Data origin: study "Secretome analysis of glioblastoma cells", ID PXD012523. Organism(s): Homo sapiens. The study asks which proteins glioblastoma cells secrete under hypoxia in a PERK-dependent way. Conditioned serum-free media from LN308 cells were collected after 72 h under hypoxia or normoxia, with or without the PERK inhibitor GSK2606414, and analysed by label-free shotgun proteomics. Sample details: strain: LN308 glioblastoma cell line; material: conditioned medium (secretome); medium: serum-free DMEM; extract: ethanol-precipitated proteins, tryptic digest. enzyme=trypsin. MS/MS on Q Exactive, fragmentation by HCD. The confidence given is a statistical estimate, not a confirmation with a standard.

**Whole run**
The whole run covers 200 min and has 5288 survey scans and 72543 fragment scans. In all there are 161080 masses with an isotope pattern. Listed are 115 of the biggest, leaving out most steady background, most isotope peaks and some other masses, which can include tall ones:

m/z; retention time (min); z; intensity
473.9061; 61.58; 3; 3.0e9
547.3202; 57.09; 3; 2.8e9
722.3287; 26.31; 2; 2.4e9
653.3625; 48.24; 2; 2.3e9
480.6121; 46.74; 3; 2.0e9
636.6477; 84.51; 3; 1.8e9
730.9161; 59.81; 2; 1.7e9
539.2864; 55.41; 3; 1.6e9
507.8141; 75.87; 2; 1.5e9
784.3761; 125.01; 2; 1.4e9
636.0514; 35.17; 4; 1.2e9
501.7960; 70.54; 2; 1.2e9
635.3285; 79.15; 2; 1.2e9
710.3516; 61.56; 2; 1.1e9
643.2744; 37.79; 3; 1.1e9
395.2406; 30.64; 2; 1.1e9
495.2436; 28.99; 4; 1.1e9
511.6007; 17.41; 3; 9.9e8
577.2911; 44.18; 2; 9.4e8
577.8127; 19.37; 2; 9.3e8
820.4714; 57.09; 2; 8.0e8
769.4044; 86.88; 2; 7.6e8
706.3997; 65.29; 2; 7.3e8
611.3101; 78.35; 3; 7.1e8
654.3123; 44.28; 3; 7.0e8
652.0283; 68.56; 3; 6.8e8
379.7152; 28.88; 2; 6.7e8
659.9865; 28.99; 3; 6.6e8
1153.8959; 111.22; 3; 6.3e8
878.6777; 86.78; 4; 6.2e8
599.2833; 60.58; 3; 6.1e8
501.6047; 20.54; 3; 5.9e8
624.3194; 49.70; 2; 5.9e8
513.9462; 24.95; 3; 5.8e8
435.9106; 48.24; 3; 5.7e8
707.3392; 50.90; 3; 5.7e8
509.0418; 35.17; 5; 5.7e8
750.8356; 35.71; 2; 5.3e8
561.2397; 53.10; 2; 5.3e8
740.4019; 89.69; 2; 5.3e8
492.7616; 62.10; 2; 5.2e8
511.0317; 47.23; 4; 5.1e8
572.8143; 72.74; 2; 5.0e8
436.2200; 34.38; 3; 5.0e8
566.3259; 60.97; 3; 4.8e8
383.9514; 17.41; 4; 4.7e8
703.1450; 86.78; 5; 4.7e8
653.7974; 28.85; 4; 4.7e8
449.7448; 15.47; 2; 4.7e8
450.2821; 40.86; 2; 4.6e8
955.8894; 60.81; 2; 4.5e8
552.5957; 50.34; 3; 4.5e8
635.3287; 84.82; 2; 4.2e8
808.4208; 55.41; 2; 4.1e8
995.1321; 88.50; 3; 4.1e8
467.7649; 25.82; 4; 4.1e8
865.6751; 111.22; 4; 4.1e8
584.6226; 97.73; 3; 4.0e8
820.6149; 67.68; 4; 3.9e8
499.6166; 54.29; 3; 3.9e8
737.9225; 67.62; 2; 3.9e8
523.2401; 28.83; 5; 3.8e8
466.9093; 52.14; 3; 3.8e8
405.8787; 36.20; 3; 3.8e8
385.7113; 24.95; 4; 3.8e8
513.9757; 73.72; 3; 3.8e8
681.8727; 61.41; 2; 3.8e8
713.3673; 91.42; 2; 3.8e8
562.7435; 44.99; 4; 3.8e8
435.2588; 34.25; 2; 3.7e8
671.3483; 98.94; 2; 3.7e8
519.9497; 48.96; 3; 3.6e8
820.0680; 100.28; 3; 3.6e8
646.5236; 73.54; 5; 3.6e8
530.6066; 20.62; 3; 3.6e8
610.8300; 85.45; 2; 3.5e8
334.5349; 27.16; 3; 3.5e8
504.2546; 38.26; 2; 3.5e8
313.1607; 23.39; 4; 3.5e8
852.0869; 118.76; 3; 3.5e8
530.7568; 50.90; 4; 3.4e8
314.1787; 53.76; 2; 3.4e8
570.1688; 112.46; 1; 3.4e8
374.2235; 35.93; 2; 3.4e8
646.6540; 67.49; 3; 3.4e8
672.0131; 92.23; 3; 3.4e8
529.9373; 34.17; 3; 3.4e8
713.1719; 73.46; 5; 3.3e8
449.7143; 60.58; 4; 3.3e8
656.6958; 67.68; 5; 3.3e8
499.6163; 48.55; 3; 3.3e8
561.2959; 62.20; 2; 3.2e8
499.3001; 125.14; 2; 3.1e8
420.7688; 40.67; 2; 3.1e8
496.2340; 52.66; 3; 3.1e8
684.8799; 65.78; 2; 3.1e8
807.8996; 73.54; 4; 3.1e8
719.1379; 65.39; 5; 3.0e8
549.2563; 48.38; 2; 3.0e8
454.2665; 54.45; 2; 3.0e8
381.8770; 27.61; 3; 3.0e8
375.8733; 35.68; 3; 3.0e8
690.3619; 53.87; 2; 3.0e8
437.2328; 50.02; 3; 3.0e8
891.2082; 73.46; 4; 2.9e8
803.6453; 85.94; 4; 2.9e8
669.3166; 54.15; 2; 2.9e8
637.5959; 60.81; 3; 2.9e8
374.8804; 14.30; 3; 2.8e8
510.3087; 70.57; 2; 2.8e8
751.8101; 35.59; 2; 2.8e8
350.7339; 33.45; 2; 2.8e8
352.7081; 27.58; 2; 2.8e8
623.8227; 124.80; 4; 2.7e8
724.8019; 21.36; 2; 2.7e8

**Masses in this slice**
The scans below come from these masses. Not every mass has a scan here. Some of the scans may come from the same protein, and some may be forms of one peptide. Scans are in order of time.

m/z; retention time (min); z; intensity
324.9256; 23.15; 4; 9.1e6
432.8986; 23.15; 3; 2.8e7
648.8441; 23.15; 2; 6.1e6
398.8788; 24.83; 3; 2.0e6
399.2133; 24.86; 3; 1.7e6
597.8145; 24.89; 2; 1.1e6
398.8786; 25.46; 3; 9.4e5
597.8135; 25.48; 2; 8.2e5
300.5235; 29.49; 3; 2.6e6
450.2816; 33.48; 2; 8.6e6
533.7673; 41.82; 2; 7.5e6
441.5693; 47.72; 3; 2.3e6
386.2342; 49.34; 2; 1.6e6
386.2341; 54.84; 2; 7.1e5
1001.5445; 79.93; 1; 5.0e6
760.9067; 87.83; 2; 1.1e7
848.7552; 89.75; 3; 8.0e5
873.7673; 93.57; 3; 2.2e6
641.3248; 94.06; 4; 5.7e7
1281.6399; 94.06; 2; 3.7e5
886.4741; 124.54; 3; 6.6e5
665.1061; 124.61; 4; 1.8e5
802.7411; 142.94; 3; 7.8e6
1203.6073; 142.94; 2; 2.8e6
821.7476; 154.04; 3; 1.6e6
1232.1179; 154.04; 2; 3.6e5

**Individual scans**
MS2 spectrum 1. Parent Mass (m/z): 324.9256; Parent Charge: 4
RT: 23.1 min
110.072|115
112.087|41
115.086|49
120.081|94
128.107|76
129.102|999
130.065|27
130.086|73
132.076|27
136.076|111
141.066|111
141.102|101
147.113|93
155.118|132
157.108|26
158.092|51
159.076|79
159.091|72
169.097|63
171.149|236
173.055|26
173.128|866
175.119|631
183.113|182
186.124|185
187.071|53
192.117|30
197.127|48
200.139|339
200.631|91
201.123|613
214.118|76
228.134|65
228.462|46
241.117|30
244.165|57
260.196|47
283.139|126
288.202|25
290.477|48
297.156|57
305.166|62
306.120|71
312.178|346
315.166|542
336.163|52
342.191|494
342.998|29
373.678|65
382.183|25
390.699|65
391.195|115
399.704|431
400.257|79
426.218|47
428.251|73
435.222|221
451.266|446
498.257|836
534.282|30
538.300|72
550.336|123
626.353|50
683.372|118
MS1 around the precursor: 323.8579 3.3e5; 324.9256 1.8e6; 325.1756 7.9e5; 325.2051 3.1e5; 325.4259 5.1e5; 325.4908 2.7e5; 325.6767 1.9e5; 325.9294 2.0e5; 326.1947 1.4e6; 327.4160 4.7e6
Peaks accounted for: y1 at 175.119, y2 at 312.178, y3 at 498.257, y4 at 626.353, y5 at 683.372, y5^2 at 342.191, y5^3 at 228.462, y6^2 at 399.704, y7^2 at 435.222, b2 at 201.123, b3 at 315.166, b4 at 428.251, y1-H2O at 157.108, y1-NH3 at 158.092, y3-NH3^2 at 241.117, y4-NH3^2 at 305.166, y6-H2O^2 at 390.699, y7-H2O^2 at 426.218, b2-H2O at 183.113, b3-H2O at 297.156, a2 at 173.128, a4 at 400.257, int AD-CO at 159.076, int DG at 173.055, int GK at 186.124, int AD at 187.071, int NI-CO at 200.139, int VN at 214.118, int NI at 228.134, imm H at 110.072, imm R-NH3 at 112.087, imm W at 159.091
Candidates:
  TVNIADGKWHR (0.99)

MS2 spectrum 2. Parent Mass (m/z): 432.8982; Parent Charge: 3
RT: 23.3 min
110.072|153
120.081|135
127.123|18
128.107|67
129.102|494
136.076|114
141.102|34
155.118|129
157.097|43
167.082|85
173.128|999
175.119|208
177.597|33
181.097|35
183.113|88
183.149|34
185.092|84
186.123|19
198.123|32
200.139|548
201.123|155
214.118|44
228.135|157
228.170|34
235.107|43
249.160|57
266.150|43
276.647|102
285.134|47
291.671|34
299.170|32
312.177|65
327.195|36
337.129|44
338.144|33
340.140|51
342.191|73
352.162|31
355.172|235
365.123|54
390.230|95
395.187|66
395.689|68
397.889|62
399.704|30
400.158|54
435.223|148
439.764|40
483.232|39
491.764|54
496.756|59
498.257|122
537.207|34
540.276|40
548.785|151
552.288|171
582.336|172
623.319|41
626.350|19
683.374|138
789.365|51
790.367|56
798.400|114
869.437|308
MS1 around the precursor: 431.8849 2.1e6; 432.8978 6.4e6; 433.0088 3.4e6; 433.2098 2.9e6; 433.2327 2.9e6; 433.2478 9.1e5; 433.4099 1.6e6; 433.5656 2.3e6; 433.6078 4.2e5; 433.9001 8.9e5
The same neutral mass as scan 1, in a different charge state and at about the same time. Shared peaks include that scan's y1, y2, y3, y4, y5, y5^2, y6^2 and y7^2.
Peaks accounted for: y1 at 175.119, y2 at 312.177, y3 at 498.257, y4 at 626.350, y5 at 683.374, y5^2 at 342.191, y6 at 798.400, y6^2 at 399.704, y7 at 869.437, y7^2 at 435.223, y8^2 at 491.764, y9^2 at 548.785, b2 at 201.123, y9-NH3^2 at 540.276, b2-H2O at 183.113, a2 at 173.128, int GK at 186.123, int NI-CO at 200.139, int VN at 214.118, int NI at 228.135, int NIA at 299.170, imm H at 110.072
Candidates:
  TVNIADGKWHR (0.99)

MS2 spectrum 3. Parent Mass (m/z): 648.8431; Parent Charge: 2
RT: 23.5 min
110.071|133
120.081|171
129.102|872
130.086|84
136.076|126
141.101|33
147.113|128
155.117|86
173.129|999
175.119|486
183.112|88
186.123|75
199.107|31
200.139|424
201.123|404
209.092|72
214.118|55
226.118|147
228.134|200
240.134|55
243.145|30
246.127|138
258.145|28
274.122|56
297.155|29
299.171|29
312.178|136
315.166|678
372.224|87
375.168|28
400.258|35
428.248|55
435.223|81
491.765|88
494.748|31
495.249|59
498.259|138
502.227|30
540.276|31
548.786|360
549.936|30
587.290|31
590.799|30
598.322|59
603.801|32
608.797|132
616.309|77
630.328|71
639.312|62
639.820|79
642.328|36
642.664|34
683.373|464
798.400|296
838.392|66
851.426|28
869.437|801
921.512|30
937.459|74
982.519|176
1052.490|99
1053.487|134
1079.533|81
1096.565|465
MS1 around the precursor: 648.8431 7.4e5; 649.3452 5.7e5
Same neutral mass as scan 2, at another charge and at about the same time. Recurring here: scan 2's y2, y3, y5, y6, y7, y7^2, y8^2 and y9^2.
Peaks accounted for: y1 at 175.119, y2 at 312.178, y3 at 498.259, y5 at 683.373, y6 at 798.400, y7 at 869.437, y7^2 at 435.223, y8 at 982.519, y8^2 at 491.765, y9 at 1096.565, y9^2 at 548.786, y10^2 at 598.322, b2 at 201.123, b3 at 315.166, b4 at 428.248, y7-H2O at 851.426, y9-NH3 at 1079.533, y9-NH3^2 at 540.276, b2-H2O at 183.112, b3-H2O at 297.155, a2 at 173.129, a4 at 400.258, int GK at 186.123, int NI-CO at 200.139, int VN at 214.118, int NI at 228.134, int NIA at 299.171, imm H at 110.071
Candidates:
  TVNIADGKWHR (0.99)

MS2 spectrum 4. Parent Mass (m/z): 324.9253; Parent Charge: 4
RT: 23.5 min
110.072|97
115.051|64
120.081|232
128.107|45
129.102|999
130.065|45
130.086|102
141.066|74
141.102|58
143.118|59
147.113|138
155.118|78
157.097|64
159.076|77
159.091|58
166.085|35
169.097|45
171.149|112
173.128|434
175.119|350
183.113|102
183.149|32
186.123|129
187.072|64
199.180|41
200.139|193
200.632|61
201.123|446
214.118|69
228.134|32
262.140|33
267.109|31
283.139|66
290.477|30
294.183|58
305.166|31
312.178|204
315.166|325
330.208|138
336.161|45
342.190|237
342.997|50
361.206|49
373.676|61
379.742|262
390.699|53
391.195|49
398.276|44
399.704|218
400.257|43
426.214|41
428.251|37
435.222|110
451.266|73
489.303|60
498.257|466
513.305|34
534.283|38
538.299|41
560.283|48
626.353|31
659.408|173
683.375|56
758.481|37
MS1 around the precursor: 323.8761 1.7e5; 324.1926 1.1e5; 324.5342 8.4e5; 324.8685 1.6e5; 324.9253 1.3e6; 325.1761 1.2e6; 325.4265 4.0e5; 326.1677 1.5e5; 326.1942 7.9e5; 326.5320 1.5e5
The same neutral mass as scan 3, at another charge and at about the same time. Recurring here: scan 3's b2, b3, b4, y1, y2, y3, y5 and y7^2.
Peaks accounted for: y1 at 175.119, y2 at 312.178, y3 at 498.257, y4 at 626.353, y5 at 683.375, y5^2 at 342.190, y6^2 at 399.704, y7^2 at 435.222, b2 at 201.123, b3 at 315.166, b4 at 428.251, y4-NH3^2 at 305.166, y6-H2O^2 at 390.699, y7-H2O^2 at 426.214, b2-H2O at 183.113, a2 at 173.128, a4 at 400.257, int AD-CO at 159.076, int GK at 186.123, int AD at 187.072, int NI-CO at 200.139, int NI at 228.134, imm H at 110.072, imm W at 159.091
Candidates:
  TVNIADGKWHR (0.99)
Another precursor seems to contribute: GGVVGIKVDK (3+, m/z 324.53): b2 at 115.051, y1 at 147.113, b3 at 214.118, y2 at 262.140, y3 at 361.206, y4 at 489.303, y6 at 659.408, y7 at 758.481

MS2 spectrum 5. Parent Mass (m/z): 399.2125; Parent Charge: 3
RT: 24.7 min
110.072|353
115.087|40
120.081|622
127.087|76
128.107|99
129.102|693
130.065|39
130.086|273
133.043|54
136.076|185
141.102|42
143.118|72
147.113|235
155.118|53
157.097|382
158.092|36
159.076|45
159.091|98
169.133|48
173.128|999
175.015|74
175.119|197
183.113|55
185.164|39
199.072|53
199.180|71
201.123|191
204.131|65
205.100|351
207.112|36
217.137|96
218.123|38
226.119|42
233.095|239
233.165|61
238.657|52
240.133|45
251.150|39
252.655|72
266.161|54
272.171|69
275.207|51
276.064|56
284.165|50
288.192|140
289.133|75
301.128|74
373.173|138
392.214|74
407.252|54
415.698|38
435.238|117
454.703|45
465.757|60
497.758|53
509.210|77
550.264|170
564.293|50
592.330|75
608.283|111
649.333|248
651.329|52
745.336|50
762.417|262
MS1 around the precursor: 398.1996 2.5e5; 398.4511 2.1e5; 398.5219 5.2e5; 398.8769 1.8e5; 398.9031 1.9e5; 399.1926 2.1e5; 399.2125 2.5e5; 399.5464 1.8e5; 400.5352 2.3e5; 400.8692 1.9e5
Peaks accounted for: y1 at 147.113, y2 at 275.207, y3 at 435.238, y3^2 at 218.123, y4 at 550.264, y5 at 649.333, y6 at 762.417, y8^2 at 497.758, b2 at 201.123, y1-H2O at 129.102, y1-NH3 at 130.086, b2-H2O at 183.113, a2 at 173.128, imm C(cam) at 133.043
Candidates:
  TVTMIVDC(cam)KK picked at isotope +1 (0.99)

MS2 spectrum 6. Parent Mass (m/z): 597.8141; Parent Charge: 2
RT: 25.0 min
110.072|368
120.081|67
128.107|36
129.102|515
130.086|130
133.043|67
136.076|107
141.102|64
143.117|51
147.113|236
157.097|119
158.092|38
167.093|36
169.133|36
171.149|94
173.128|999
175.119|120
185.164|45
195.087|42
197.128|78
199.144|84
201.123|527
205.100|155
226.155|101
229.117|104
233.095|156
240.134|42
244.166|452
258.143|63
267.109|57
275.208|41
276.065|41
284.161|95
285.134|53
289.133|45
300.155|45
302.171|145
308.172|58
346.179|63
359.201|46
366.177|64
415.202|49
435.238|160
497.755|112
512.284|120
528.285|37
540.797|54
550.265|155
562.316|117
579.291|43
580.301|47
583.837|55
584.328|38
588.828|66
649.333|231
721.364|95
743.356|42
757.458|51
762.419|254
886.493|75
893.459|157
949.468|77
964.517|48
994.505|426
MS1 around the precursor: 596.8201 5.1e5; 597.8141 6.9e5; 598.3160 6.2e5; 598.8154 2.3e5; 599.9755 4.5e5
Peaks accounted for: y1 at 147.113, y2 at 275.208, y3 at 435.238, y4 at 550.265, y5 at 649.333, y6 at 762.419, y7 at 893.459, y8 at 994.505, y8^2 at 497.755, b2 at 201.123, b3 at 302.171, y1-H2O at 129.102, y1-NH3 at 130.086, b3-H2O at 284.161, b4-H2O at 415.202, b5-H2O at 528.285, a2 at 173.128, int TM-CO at 205.100, int TM at 233.095, int DC(cam) at 276.065, int C(cam)K at 289.133, int TMI at 346.179, imm C(cam) at 133.043
Candidates:
  TVTMIVDC(cam)KK (0.99)

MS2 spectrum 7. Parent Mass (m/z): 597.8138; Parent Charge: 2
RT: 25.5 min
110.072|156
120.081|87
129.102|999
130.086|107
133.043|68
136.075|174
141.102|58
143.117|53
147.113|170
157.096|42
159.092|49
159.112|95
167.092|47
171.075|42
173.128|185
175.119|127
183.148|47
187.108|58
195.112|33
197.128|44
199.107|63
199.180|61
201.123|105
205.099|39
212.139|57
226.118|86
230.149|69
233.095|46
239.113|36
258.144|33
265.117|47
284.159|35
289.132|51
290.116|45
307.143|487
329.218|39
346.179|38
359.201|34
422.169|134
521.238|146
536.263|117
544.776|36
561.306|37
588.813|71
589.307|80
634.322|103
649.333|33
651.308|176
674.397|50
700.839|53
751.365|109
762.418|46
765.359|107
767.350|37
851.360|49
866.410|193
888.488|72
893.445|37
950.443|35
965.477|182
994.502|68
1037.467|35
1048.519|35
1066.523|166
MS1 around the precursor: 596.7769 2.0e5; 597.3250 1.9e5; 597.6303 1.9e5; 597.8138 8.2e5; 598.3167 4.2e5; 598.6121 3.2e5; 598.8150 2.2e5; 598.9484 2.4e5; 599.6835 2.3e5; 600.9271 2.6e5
Peaks accounted for: y1 at 147.113, y2 at 307.143, y3 at 422.169, y4 at 521.238, y5 at 634.322, y6 at 765.359, y7 at 866.410, y8 at 965.477, y9 at 1066.523, b2 at 230.149, b3 at 329.218, b5 at 561.306, b8 at 888.488, b9 at 1048.519, y1-H2O at 129.102, y1-NH3 at 130.086, y2-H2O at 289.132, y2-NH3 at 290.116, b2-H2O at 212.139, prec-H2O^2 at 588.813, int TMI at 346.179, imm C(cam) at 133.043
Candidates:
  KTVTMIVDC(cam)K (0.99)

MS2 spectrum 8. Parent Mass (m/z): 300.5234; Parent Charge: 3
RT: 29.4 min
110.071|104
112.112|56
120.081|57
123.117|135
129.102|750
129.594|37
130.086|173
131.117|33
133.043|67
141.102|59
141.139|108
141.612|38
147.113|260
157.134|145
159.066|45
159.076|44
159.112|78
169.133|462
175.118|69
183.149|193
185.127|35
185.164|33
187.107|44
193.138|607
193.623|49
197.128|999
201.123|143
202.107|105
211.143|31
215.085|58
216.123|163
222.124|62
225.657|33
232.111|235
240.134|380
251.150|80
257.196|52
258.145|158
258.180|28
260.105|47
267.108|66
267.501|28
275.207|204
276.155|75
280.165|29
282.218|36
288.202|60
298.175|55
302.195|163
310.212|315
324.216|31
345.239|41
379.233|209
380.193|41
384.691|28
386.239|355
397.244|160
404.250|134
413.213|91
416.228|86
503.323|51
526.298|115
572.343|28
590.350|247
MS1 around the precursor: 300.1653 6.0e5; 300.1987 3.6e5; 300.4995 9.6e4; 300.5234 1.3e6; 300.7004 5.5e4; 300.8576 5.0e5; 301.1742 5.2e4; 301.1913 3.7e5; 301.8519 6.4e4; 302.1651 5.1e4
Peaks accounted for: y1 at 147.113, y2 at 275.207, y3 at 404.250, y4 at 503.323, y5 at 590.350, b2 at 197.128, b3 at 310.212, b4 at 397.244, y1-H2O at 129.102, y1-NH3 at 130.086, y2-H2O at 257.196, y2-NH3 at 258.180, y2-NH3^2 at 129.594, y3-H2O at 386.239, y3-H2O^2 at 193.623, y5-H2O at 572.343, b4-H2O at 379.233, a2 at 169.133, a3 at 282.218, int AI-CO at 157.134, int SV-CO at 159.112, int AI at 185.127, int SV at 187.107, int IS at 201.123, int EK-H2O at 240.134, int EK at 258.145
Candidates:
  (+26)-VAISVEKK (0.90)

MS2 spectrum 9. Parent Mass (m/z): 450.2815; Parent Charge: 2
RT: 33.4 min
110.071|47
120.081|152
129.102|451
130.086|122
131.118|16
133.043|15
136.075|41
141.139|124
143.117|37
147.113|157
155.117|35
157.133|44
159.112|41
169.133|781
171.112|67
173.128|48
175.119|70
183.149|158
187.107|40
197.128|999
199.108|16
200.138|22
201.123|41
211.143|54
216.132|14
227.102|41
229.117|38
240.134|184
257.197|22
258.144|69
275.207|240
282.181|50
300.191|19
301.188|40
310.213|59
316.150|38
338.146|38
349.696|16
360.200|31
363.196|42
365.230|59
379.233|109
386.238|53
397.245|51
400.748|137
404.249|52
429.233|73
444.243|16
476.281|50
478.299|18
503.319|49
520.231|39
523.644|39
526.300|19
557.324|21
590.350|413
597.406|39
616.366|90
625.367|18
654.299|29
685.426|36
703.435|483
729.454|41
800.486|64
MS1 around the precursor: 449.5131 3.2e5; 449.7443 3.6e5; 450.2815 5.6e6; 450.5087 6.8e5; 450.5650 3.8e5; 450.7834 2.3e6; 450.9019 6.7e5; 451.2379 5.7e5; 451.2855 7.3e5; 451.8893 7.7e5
Peaks accounted for: none made
Candidates: unassigned

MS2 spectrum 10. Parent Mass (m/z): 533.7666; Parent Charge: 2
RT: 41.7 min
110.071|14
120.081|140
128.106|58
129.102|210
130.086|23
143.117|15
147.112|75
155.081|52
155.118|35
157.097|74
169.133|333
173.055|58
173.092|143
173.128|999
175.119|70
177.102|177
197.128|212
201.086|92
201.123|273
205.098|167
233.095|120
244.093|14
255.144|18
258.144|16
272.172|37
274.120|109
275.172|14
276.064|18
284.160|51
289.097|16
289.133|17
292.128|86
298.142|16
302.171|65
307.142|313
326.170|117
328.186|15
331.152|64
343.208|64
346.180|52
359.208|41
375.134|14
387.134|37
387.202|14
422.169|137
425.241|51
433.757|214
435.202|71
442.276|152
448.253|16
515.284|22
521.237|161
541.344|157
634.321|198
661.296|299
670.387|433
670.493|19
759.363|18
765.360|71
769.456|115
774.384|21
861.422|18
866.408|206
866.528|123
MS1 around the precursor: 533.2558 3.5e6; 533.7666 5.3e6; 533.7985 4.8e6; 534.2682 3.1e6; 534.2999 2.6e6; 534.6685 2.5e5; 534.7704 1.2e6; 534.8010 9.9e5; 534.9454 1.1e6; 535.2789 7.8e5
Relative to scan 7, the neutral mass is about 128.09 Da lighter. The peaks in common include that scan's y1, y2, y3, y4, y5, y6 and y7. Shifted by that mass: scan 7's b3 to 201.123 (b2 here).
Peaks accounted for: y1 at 147.112, y2 at 307.142, y3 at 422.169, y4 at 521.237, y5 at 634.321, y6 at 765.360, y7 at 866.408, b2 at 201.123, b3 at 302.171, y1-H2O at 129.102, y1-NH3 at 130.086, y2-H2O at 289.133, b3-H2O at 284.160, a2 at 173.128, int IVD at 328.186, int TMI at 346.180, int VDC(cam) at 375.134
Candidates:
  TVTMIVDC(cam)K (0.99)
Another precursor seems to contribute: AEPVEVVAPR (2+, m/z 533.80): y1 at 175.119, b2 at 201.086, y2 at 272.172, b3 at 298.142, y3 at 343.208, y4 at 442.276, y5 at 541.344, y6 at 670.387, y7 at 769.456

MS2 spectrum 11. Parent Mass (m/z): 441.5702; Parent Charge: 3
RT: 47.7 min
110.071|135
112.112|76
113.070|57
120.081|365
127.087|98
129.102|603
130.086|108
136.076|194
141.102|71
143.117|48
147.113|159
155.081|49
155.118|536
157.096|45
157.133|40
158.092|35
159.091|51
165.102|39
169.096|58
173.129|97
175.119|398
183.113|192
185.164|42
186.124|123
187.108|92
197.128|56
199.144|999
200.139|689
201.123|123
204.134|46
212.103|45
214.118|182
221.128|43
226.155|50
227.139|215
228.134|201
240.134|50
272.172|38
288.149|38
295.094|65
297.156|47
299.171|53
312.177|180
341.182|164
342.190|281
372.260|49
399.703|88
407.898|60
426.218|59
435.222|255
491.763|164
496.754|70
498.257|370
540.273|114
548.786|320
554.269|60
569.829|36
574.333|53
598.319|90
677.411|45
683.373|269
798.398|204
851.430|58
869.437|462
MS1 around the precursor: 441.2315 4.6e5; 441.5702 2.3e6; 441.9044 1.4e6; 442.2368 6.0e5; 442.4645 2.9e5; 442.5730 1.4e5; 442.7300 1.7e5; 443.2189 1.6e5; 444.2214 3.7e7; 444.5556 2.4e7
Against scan 1, the neutral mass is about 26.02 Da heavier. Shared peaks include scan 1's y1, y2, y3, y5, y5^2, y6^2 and y7^2. Shifted by that mass: that scan's b2 to 227.139, b3 to 341.182.
Peaks accounted for: y1 at 175.119, y2 at 312.177, y3 at 498.257, y5 at 683.373, y5^2 at 342.190, y6 at 798.398, y6^2 at 399.703, y7 at 869.437, y7^2 at 435.222, y8^2 at 491.763, y9^2 at 548.786, y10^2 at 598.319, b2 at 227.139, b3 at 341.182, y1-NH3 at 158.092, y7-H2O at 851.430, y7-H2O^2 at 426.218, y9-NH3^2 at 540.273, a2 at 199.144, int GK at 186.124, int NI-CO at 200.139, int VN at 214.118, int NI at 228.134, int NIA at 299.171, imm H at 110.071, imm W at 159.091
Candidates:
  (+26)-TVNIADGKWHR (0.85)
  something unlisted (0.15)

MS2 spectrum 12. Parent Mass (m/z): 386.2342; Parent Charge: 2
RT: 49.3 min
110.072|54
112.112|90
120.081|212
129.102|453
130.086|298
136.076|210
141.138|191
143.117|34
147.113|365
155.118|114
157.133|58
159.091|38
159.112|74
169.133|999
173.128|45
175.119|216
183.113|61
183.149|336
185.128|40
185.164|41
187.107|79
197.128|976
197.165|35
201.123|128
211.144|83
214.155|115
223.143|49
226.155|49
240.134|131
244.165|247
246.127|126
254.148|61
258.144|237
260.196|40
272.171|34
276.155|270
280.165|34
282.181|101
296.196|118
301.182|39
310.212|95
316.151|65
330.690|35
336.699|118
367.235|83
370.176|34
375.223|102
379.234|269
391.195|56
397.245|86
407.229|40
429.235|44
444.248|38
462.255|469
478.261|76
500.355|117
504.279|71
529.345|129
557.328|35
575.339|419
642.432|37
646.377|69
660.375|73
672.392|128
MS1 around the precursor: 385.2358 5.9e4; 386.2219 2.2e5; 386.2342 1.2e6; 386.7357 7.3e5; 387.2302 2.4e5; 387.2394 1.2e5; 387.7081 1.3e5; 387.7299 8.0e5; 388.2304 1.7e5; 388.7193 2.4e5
Against scan 8, this peptide measures about 128.09 Da lighter. Recurring here: scan 8's b2, b3, b4 and y1. Moved by the same mass: scan 8's y3 to 276.155 (y2 here), y4 to 375.223 (y3 here), y5 to 462.255 (y4 here).
Peaks accounted for: y1 at 147.113, y2 at 276.155, y3 at 375.223, y4 at 462.255, y5 at 575.339, y6 at 646.377, b2 at 197.128, b3 at 310.212, b4 at 397.245, y1-H2O at 129.102, y1-NH3 at 130.086, y2-H2O at 258.144, y4-H2O at 444.248, y5-H2O at 557.328, b4-H2O at 379.234, a2 at 169.133, int AI-CO at 157.133, int SV-CO at 159.112, int IS-CO at 173.128, int IS-H2O at 183.113, int AI at 185.128, int SV at 187.107, int IS at 201.123, int SVE at 316.151, int ISVE at 429.235
Candidates:
  (+26)-VAISVEK (0.80)
  something unlisted (0.20)

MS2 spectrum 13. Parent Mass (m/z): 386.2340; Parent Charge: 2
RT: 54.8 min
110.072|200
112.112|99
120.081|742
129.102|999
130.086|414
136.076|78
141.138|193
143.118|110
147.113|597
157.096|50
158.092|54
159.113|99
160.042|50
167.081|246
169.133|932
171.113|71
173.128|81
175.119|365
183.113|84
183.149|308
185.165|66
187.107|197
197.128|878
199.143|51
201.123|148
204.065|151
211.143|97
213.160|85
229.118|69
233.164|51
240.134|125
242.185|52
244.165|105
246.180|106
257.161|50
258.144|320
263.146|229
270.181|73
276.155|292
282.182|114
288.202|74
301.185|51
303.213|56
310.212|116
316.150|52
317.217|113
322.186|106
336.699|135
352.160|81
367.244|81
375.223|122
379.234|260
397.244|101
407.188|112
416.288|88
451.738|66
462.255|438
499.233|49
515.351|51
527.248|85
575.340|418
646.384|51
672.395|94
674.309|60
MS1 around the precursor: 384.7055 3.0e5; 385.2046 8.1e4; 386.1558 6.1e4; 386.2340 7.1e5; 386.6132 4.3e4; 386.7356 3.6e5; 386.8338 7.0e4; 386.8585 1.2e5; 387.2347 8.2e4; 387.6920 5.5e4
Peaks accounted for: none made
Candidates: no peptide assigned

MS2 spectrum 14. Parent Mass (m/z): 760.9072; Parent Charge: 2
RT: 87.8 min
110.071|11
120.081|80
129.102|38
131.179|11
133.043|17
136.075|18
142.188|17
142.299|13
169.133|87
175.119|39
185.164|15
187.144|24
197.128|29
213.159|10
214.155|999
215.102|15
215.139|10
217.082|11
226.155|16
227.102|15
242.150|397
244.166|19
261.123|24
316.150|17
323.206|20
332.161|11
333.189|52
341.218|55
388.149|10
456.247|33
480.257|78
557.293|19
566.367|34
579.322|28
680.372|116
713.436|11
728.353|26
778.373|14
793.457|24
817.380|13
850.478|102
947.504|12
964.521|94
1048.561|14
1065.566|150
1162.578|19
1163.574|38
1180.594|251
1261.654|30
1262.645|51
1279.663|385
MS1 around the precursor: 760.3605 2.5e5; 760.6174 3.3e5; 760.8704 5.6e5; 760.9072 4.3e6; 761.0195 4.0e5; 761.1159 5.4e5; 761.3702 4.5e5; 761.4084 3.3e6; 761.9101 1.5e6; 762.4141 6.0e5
Peaks accounted for: y1 at 175.119, y3 at 333.189, y4 at 480.257, y5 at 579.322, y6 at 680.372, y7 at 793.457, y8 at 850.478, y9 at 964.521, y10 at 1065.566, y11 at 1180.594, y12 at 1279.663, b2 at 242.150, b3 at 341.218, b4 at 456.247, b5 at 557.293, b7 at 728.353, y11-H2O at 1162.578, y11-NH3 at 1163.574, y12-H2O at 1261.654, y12-NH3 at 1262.645, b3-H2O at 323.206, a2 at 214.155, int IV-CO at 185.164, int IT-CO at 187.144, int IT-H2O at 197.128, int IV at 213.159, int VD at 215.102, int IT at 215.139, int DT at 217.082, int VDT at 316.150, int DTNG at 388.149, imm F at 120.081
Candidates:
  (cam)-AIVDTNGITVFGTR (0.55)
  something unlisted (0.45)

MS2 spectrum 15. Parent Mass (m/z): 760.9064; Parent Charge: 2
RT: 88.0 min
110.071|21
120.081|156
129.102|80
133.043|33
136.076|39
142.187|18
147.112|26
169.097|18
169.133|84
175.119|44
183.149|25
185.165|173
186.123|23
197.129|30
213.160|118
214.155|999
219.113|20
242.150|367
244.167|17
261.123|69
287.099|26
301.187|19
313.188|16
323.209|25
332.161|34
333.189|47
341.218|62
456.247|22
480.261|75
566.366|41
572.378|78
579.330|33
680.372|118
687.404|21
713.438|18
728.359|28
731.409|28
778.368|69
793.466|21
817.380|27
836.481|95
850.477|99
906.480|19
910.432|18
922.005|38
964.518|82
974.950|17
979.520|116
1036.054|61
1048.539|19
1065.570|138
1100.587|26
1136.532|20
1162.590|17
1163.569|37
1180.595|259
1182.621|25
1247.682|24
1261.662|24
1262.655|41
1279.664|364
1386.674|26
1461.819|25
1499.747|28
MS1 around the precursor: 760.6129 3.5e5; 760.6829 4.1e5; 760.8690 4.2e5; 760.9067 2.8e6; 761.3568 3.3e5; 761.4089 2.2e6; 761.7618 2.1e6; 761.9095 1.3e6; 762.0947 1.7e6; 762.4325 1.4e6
Peaks accounted for: y1 at 175.119, y3 at 333.189, y4 at 480.261, y5 at 579.330, y6 at 680.372, y7 at 793.466, y8 at 850.477, y9 at 964.518, y10 at 1065.570, y11 at 1180.595, y12 at 1279.664, b2 at 242.150, b3 at 341.218, b4 at 456.247, b7 at 728.359, y10-NH3 at 1048.539, y11-H2O at 1162.590, y11-NH3 at 1163.569, y12-H2O at 1261.662, y12-NH3 at 1262.655, b3-H2O at 323.209, a2 at 214.155, int IV-CO at 185.165, int IV at 213.160, imm F at 120.081
Candidates:
  (cam)-AIVDTNGITVFGTR (0.60)
  something unlisted (0.40)

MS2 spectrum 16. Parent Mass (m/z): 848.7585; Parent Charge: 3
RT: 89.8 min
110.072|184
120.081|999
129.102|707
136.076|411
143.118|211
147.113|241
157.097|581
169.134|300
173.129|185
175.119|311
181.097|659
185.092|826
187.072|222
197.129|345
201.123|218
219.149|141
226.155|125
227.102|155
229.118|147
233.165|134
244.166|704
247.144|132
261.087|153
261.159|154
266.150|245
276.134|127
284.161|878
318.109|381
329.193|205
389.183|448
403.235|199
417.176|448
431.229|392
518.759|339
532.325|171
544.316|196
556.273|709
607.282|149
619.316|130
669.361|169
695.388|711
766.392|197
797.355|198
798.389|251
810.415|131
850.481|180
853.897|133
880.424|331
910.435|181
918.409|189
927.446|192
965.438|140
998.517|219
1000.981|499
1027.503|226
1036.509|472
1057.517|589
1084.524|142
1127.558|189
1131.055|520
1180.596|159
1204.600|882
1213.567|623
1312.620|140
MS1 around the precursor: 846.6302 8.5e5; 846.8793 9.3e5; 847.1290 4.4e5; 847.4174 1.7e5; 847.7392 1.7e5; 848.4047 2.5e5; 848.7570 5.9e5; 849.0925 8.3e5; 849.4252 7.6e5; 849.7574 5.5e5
Peaks accounted for: y1 at 175.119, y4 at 532.325, y5 at 695.388, y6 at 810.415, y8 at 1036.509, y8^2 at 518.759, y10 at 1204.600, y16^2 at 927.446, y17^2 at 1000.981, y18^2 at 1057.517, y19^2 at 1131.055, y20^2 at 1180.596, b2 at 185.092, b3 at 284.161, b4 at 431.229, b5 at 544.316, b3-H2O at 266.150, a2 at 157.097, a4 at 403.235, int PV-CO at 169.134, int PV at 197.129, int VF-CO at 219.149, int KP at 226.155, int PE at 227.102, int FL-CO at 233.165, int VF at 247.144, int FL at 261.159, imm H at 110.072, imm F at 120.081, imm Y at 136.076
Candidates:
  SPVFLFED(-h2o)HTGKPAPEDYPLFR (0.65)
  SPVFLFEDHT(-h2o)GKPAPEDYPLFR (0.10)
  SPVFLFE(-h2o)DHTGKPAPEDYPLFR (0.10)
  something unlisted (0.15)

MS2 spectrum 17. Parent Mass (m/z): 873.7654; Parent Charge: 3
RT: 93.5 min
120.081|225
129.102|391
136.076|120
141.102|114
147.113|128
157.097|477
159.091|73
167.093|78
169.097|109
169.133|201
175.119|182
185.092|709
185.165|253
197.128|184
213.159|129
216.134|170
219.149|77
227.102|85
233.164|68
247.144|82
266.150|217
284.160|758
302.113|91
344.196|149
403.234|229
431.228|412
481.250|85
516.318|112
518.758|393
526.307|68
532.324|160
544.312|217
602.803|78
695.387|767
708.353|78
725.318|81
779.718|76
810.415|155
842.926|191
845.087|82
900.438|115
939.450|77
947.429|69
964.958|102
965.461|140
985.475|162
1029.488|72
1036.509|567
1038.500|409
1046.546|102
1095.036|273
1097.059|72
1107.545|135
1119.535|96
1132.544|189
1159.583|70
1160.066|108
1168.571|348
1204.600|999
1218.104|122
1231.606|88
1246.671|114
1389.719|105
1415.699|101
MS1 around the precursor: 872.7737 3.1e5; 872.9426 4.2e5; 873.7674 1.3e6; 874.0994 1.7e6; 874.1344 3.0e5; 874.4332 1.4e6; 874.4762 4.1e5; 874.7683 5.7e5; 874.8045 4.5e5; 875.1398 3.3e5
Peaks accounted for: y1 at 175.119, y4 at 532.324, y5 at 695.387, y6 at 810.415, y7 at 939.450, y8 at 1036.509, y8^2 at 518.758, y9 at 1107.545, y10 at 1204.600, y10^2 at 602.803, y12 at 1389.719, y14^2 at 842.926, y15^2 at 900.438, y16^2 at 964.958, y17^2 at 1038.500, y18^2 at 1095.036, y19^2 at 1168.571, y20^2 at 1218.104, b2 at 185.092, b3 at 284.160, b4 at 431.228, b5 at 544.312, b12 at 1415.699, b12^2 at 708.353, y17-H2O^2 at 1029.488, y19-NH3^2 at 1160.066, b3-H2O at 266.150, b5-H2O at 526.307, a2 at 157.097, a4 at 403.234, a5 at 516.318, int PA-CO at 141.102, int PA at 169.097, int PV-CO at 169.133, int PV at 197.128, int VF-CO at 219.149, int PE at 227.102, int VF at 247.144, int PVF at 344.196, int H(cam)TGK at 481.250, imm F at 120.081, imm Y at 136.076, y16^2 iso1 at 965.461
Candidates:
  SPVFLFEDH(cam)TGKPAPEDYPLFR (0.65)
  SPVFLFEDHTGK(cam)PAPEDYPLFR (0.10)
  something unlisted (0.25)

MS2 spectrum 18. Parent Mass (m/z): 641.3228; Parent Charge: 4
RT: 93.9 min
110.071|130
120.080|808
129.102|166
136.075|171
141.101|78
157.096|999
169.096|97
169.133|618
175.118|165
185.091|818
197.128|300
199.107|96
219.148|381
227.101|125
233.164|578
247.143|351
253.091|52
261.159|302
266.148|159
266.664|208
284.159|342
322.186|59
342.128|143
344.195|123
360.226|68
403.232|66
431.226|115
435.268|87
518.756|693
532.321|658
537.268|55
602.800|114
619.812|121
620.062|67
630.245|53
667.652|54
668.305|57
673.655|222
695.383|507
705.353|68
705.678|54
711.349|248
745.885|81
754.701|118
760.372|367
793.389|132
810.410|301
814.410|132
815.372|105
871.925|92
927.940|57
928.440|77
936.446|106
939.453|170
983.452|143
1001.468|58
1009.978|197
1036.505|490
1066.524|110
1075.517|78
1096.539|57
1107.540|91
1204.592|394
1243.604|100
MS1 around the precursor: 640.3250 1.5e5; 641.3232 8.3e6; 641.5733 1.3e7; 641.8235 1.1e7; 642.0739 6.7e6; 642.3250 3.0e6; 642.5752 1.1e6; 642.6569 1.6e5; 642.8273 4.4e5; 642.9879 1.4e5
Peaks accounted for: y1 at 175.118, y2 at 322.186, y3 at 435.268, y4 at 532.321, y4^2 at 266.664, y5 at 695.383, y6 at 810.410, y7 at 939.453, y8 at 1036.505, y8^2 at 518.756, y9 at 1107.540, y10 at 1204.592, y10^2 at 602.800, y13^2 at 745.885, y14^2 at 814.410, y15^2 at 871.925, y16^2 at 936.446, y17^2 at 1009.978, y17^3 at 673.655, y18^2 at 1066.524, y18^3 at 711.349, y19^3 at 760.372, y20^3 at 793.389, b2 at 185.091, b3 at 284.159, b4 at 431.226, y16-NH3^2 at 927.940, y17-NH3^2 at 1001.468, b3-H2O at 266.148, a2 at 157.096, a4 at 403.232, int PA-CO at 141.101, int PA at 169.096, int PV-CO at 169.133, int PV at 197.128, int PE-CO at 199.107, int VF-CO at 219.148, int PE at 227.101, int FL-CO at 233.164, int VF at 247.143, int DH at 253.091, int FL at 261.159, int PED at 342.128, int PVF at 344.195, int VFL at 360.226, int FLFE at 537.268, imm H at 110.071, imm F at 120.080, imm Y at 136.075, y16-NH3^2 iso1 at 928.440
Candidates:
  SPVFLFEDHTGKPAPEDYPLFR (0.99)

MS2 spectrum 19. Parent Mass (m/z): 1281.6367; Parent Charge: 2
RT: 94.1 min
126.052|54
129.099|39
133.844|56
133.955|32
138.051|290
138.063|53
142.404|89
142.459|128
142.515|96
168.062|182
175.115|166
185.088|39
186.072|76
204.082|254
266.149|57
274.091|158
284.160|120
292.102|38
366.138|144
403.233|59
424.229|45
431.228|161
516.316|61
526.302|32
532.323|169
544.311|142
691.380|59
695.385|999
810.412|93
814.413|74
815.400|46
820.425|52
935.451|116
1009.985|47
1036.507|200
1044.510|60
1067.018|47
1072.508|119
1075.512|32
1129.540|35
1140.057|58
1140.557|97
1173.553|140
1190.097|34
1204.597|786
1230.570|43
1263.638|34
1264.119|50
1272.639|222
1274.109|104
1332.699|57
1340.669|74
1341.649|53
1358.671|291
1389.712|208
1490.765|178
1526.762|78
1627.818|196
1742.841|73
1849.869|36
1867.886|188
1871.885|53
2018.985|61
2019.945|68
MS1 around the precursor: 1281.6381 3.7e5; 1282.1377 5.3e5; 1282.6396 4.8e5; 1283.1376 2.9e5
Same neutral mass as scan 18, in a different charge state and at about the same time. Shared peaks include that scan's b4, y4, y5, y6, y8, y10, y14^2 and y17^2.
Peaks accounted for: y4 at 532.323, y5 at 695.385, y6 at 810.412, y8 at 1036.507, y10 at 1204.597, y11 at 1332.699, y12 at 1389.712, y13 at 1490.765, y14 at 1627.818, y14^2 at 814.413, y15 at 1742.841, y16 at 1871.885, y17^2 at 1009.985, y19^2 at 1140.057, b3 at 284.160, b4 at 431.228, b5 at 544.311, b6 at 691.380, b7 at 820.425, b8 at 935.451, b9 at 1072.508, b10 at 1173.553, b11 at 1230.570, b12 at 1358.671, b14 at 1526.762, b17 at 1867.886, b3-H2O at 266.149, b5-H2O at 526.302, b12-H2O at 1340.669, b12-NH3 at 1341.649, b17-H2O at 1849.869, a4 at 403.233, a5 at 516.316, a9 at 1044.510, prec-H2O^2 at 1272.639, int HTGK at 424.229, y19^2 iso1 at 1140.557
Candidates:
  SPVFLFEDHTGKPAPEDYPLFR (0.99)

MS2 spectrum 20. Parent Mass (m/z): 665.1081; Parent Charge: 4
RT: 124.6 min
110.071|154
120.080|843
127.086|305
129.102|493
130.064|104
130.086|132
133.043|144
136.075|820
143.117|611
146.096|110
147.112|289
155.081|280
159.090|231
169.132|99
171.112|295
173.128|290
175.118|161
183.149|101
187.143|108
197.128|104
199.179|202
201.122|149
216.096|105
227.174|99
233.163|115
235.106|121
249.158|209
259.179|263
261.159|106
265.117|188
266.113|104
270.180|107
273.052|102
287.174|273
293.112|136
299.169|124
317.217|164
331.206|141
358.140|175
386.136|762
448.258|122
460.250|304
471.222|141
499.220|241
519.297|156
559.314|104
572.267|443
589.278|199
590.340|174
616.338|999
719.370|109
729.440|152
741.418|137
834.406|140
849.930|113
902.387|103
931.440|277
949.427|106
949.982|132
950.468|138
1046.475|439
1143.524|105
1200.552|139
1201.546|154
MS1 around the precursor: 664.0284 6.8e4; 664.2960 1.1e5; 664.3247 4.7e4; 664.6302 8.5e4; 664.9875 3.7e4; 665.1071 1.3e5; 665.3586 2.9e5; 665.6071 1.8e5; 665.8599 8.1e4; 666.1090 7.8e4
Peaks accounted for: y1 at 175.118, y3 at 331.206, y4 at 460.250, y5 at 559.314, y6 at 616.338, y15^2 at 849.930, y17^2 at 949.982, b2 at 171.112, b3 at 299.169, b7-H2O at 741.418, a2 at 143.117, int IGV at 270.180, imm H at 110.071, imm F at 120.080, imm Y at 136.075
Candidates:
  GIQSFLLSIYNEHGIQQIGVEVGR (0.90)

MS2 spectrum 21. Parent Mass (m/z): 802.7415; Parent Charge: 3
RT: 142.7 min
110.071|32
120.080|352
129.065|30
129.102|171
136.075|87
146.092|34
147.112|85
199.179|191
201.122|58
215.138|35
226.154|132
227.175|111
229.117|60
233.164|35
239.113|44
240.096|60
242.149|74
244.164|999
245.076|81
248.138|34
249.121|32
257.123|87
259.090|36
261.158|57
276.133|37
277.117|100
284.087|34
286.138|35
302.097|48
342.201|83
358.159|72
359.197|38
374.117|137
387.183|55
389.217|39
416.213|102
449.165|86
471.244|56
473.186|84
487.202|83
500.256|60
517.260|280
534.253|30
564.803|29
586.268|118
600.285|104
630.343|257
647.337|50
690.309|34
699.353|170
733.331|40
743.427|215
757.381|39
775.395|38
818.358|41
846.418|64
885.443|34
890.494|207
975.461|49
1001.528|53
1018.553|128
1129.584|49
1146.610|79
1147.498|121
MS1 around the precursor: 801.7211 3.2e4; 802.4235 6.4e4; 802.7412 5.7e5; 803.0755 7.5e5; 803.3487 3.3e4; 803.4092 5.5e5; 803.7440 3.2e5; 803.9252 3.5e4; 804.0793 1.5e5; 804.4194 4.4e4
Peaks accounted for: y1 at 147.112, y2 at 244.164, y4 at 416.213, y5 at 517.260, y6 at 630.343, y7 at 743.427, y8 at 890.494, y9 at 1018.553, y10 at 1146.610, b2 at 227.175, b3 at 342.201, b4 at 471.244, b5 at 600.285, b6 at 699.353, b7 at 846.418, b8 at 975.461, y1-H2O at 129.102, y2-H2O at 226.154, y9-NH3 at 1001.528, y10-NH3 at 1129.584, y10-H2O^2 at 564.803, a2 at 199.179, int LD-CO at 201.122, int IT at 215.138, int LD at 229.117, int FL-CO at 233.164, int IQ at 242.149, int DE at 245.076, int QF-CO at 248.138, int FE-CO at 249.121, int QQ at 257.123, int EE at 259.090, int FL at 261.158, int QF at 276.133, int FE at 277.117, int EGD-H2O at 284.087, int GDI at 286.138, int EGD at 302.097, int LDE at 358.159, int DEE at 374.117, int ITGD at 387.183, int QFL at 389.217, int FEGD at 449.165, int DEEV at 473.186, int LDEE at 487.202, imm F at 120.080
Candidates:
  ILDEEVFEGDIQQFLITGDPK (0.99)

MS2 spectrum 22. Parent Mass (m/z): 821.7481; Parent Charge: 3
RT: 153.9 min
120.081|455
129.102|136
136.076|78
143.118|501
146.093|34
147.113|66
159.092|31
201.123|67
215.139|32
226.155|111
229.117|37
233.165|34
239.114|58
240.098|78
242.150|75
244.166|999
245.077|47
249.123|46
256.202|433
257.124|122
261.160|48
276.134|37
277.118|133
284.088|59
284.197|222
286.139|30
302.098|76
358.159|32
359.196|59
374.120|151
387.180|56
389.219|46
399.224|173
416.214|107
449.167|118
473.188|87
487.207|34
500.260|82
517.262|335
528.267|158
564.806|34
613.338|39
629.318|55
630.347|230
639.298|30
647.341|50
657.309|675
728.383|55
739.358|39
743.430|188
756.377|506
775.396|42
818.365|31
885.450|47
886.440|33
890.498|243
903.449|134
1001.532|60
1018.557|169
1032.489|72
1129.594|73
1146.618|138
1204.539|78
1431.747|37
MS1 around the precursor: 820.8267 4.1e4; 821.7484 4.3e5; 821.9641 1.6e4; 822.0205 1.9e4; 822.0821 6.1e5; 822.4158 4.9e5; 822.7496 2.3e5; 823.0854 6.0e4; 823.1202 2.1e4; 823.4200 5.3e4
Relative to scan 21, the neutral mass is about 57.02 Da heavier. Recurring here: scan 21's y2, y4, y5, y6, y7, y8, y9 and y10. Shifted by that mass: that scan's b2 to 284.197, b3 to 399.224, b4 to 528.267, b5 to 657.309, b6 to 756.377.
Peaks accounted for: y1 at 147.113, y2 at 244.166, y3 at 359.196, y4 at 416.214, y5 at 517.262, y6 at 630.347, y7 at 743.430, y8 at 890.498, y9 at 1018.557, y10 at 1146.618, y13 at 1431.747, b2 at 284.197, b3 at 399.224, b4 at 528.267, b5 at 657.309, b6 at 756.377, b7 at 903.449, b8 at 1032.489, b10 at 1204.539, y1-H2O at 129.102, y2-H2O at 226.155, y9-NH3 at 1001.532, y10-NH3 at 1129.594, y10-H2O^2 at 564.806, b5-H2O at 639.298, a1 at 143.118, a2 at 256.202, a5 at 629.318, a6 at 728.383, int LD-CO at 201.123, int IT at 215.139, int LD at 229.117, int FL-CO at 233.165, int IQ at 242.150, int DE at 245.077, int FE-CO at 249.123, int QQ at 257.124, int FL at 261.160, int QF at 276.134, int FE at 277.118, int EGD-H2O at 284.088, int GDI at 286.139, int EGD at 302.098, int LDE at 358.159, int DEE at 374.120, int QFL at 389.219, int FEGD at 449.167, int DEEV at 473.188, int LDEE at 487.207, imm F at 120.081
Candidates:
  (cam)-ILDEEVFEGDIQQFLITGDPK (0.75)
  something unlisted (0.25)

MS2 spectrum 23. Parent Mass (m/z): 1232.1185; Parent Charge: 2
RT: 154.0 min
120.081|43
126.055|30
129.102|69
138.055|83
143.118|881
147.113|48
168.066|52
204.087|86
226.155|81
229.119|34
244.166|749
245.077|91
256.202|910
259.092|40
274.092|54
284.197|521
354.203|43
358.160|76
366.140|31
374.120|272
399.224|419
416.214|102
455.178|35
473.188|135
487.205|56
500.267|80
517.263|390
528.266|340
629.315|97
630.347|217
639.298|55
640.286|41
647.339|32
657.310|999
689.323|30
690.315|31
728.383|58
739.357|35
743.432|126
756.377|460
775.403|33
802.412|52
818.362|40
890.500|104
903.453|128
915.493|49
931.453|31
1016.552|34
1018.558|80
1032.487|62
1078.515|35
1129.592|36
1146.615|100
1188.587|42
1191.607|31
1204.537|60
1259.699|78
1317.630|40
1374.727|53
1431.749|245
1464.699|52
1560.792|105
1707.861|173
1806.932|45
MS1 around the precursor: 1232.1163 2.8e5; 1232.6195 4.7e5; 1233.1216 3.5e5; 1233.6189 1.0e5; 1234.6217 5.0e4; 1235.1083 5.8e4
Compared with scan 21, the neutral mass is about 57.02 Da heavier. The peaks in common include that scan's y2, y4, y5, y6, y7, y8, y9 and y10. Moved by the same mass: scan 21's b2 to 284.197, b3 to 399.224, b4 to 528.266, b5 to 657.310, b6 to 756.377.
Peaks accounted for: y1 at 147.113, y2 at 244.166, y4 at 416.214, y5 at 517.263, y6 at 630.347, y7 at 743.432, y8 at 890.500, y9 at 1018.558, y10 at 1146.615, y11 at 1259.699, y12 at 1374.727, y13 at 1431.749, y14 at 1560.792, y15 at 1707.861, y16 at 1806.932, b2 at 284.197, b3 at 399.224, b4 at 528.266, b5 at 657.310, b6 at 756.377, b7 at 903.453, b8 at 1032.487, b10 at 1204.537, b11 at 1317.630, y1-H2O at 129.102, y2-H2O at 226.155, y10-NH3 at 1129.592, b5-H2O at 639.298, a1 at 143.118, a2 at 256.202, a5 at 629.315, a6 at 728.383, int LD at 229.119, int DE at 245.077, int EE at 259.092, int LDE at 358.160, int DEE at 374.120, int DEEV at 473.188, int LDEE at 487.205, imm F at 120.081
Candidates:
  (cam)-ILDEEVFEGDIQQFLITGDPK (0.70)
  something unlisted (0.30)

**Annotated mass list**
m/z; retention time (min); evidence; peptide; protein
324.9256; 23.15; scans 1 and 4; TVNIADGKWHR; COL11A1
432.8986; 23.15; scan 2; TVNIADGKWHR; COL11A1
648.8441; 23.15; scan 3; TVNIADGKWHR; COL11A1
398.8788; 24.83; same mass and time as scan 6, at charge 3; TVTMIVDC(cam)KK; COL11A1
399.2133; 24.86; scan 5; TVTMIVDC(cam)KK picked at isotope +1; COL11A1
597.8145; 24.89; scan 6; TVTMIVDC(cam)KK; COL11A1
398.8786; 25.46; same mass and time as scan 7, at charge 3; KTVTMIVDC(cam)K; COL11A1
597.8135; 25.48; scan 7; KTVTMIVDC(cam)K; COL11A1
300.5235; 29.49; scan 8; (+26)-VAISVEKK; COL11A1
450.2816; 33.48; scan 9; no label; -
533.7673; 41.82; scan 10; TVTMIVDC(cam)K; COL11A1
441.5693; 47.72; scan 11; (+26)-TVNIADGKWHR; COL11A1
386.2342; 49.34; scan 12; (+26)-VAISVEK (uncertain); COL11A1, if the peptide is right
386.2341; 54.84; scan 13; no label; -
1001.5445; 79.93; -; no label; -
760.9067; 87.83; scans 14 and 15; (cam)-AIVDTNGITVFGTR (uncertain); COL11A1, if the peptide is right
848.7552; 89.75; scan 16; SPVFLFED(-h2o)HTGKPAPEDYPLFR (site uncertain); COL11A1
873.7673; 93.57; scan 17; SPVFLFEDH(cam)TGKPAPEDYPLFR (uncertain); COL11A1, if the peptide is right
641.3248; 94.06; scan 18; SPVFLFEDHTGKPAPEDYPLFR; COL11A1
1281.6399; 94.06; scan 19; SPVFLFEDHTGKPAPEDYPLFR; COL11A1
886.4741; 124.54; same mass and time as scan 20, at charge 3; GIQSFLLSIYNEHGIQQIGVEVGR; COL11A1
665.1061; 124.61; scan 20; GIQSFLLSIYNEHGIQQIGVEVGR; COL11A1
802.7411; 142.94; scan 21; ILDEEVFEGDIQQFLITGDPK; COL11A1
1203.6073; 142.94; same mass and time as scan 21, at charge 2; ILDEEVFEGDIQQFLITGDPK; COL11A1
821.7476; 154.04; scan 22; (cam)-ILDEEVFEGDIQQFLITGDPK (uncertain); COL11A1, if the peptide is right
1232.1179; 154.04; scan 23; (cam)-ILDEEVFEGDIQQFLITGDPK (uncertain); COL11A1, if the peptide is right

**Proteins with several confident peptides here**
- Scans 1, 2, 3, 4, 5, 6, 7, 8, 10, 11, 16, 18, 19, 20 and 21: 8 peptides of Collagen alpha-1(XI) chain (COL11A1, P12107). These scans cover residues 110-184 and 210-230 of its 1806 residues. Scans 12, 14, 15, 17, 22 and 23 may belong here too.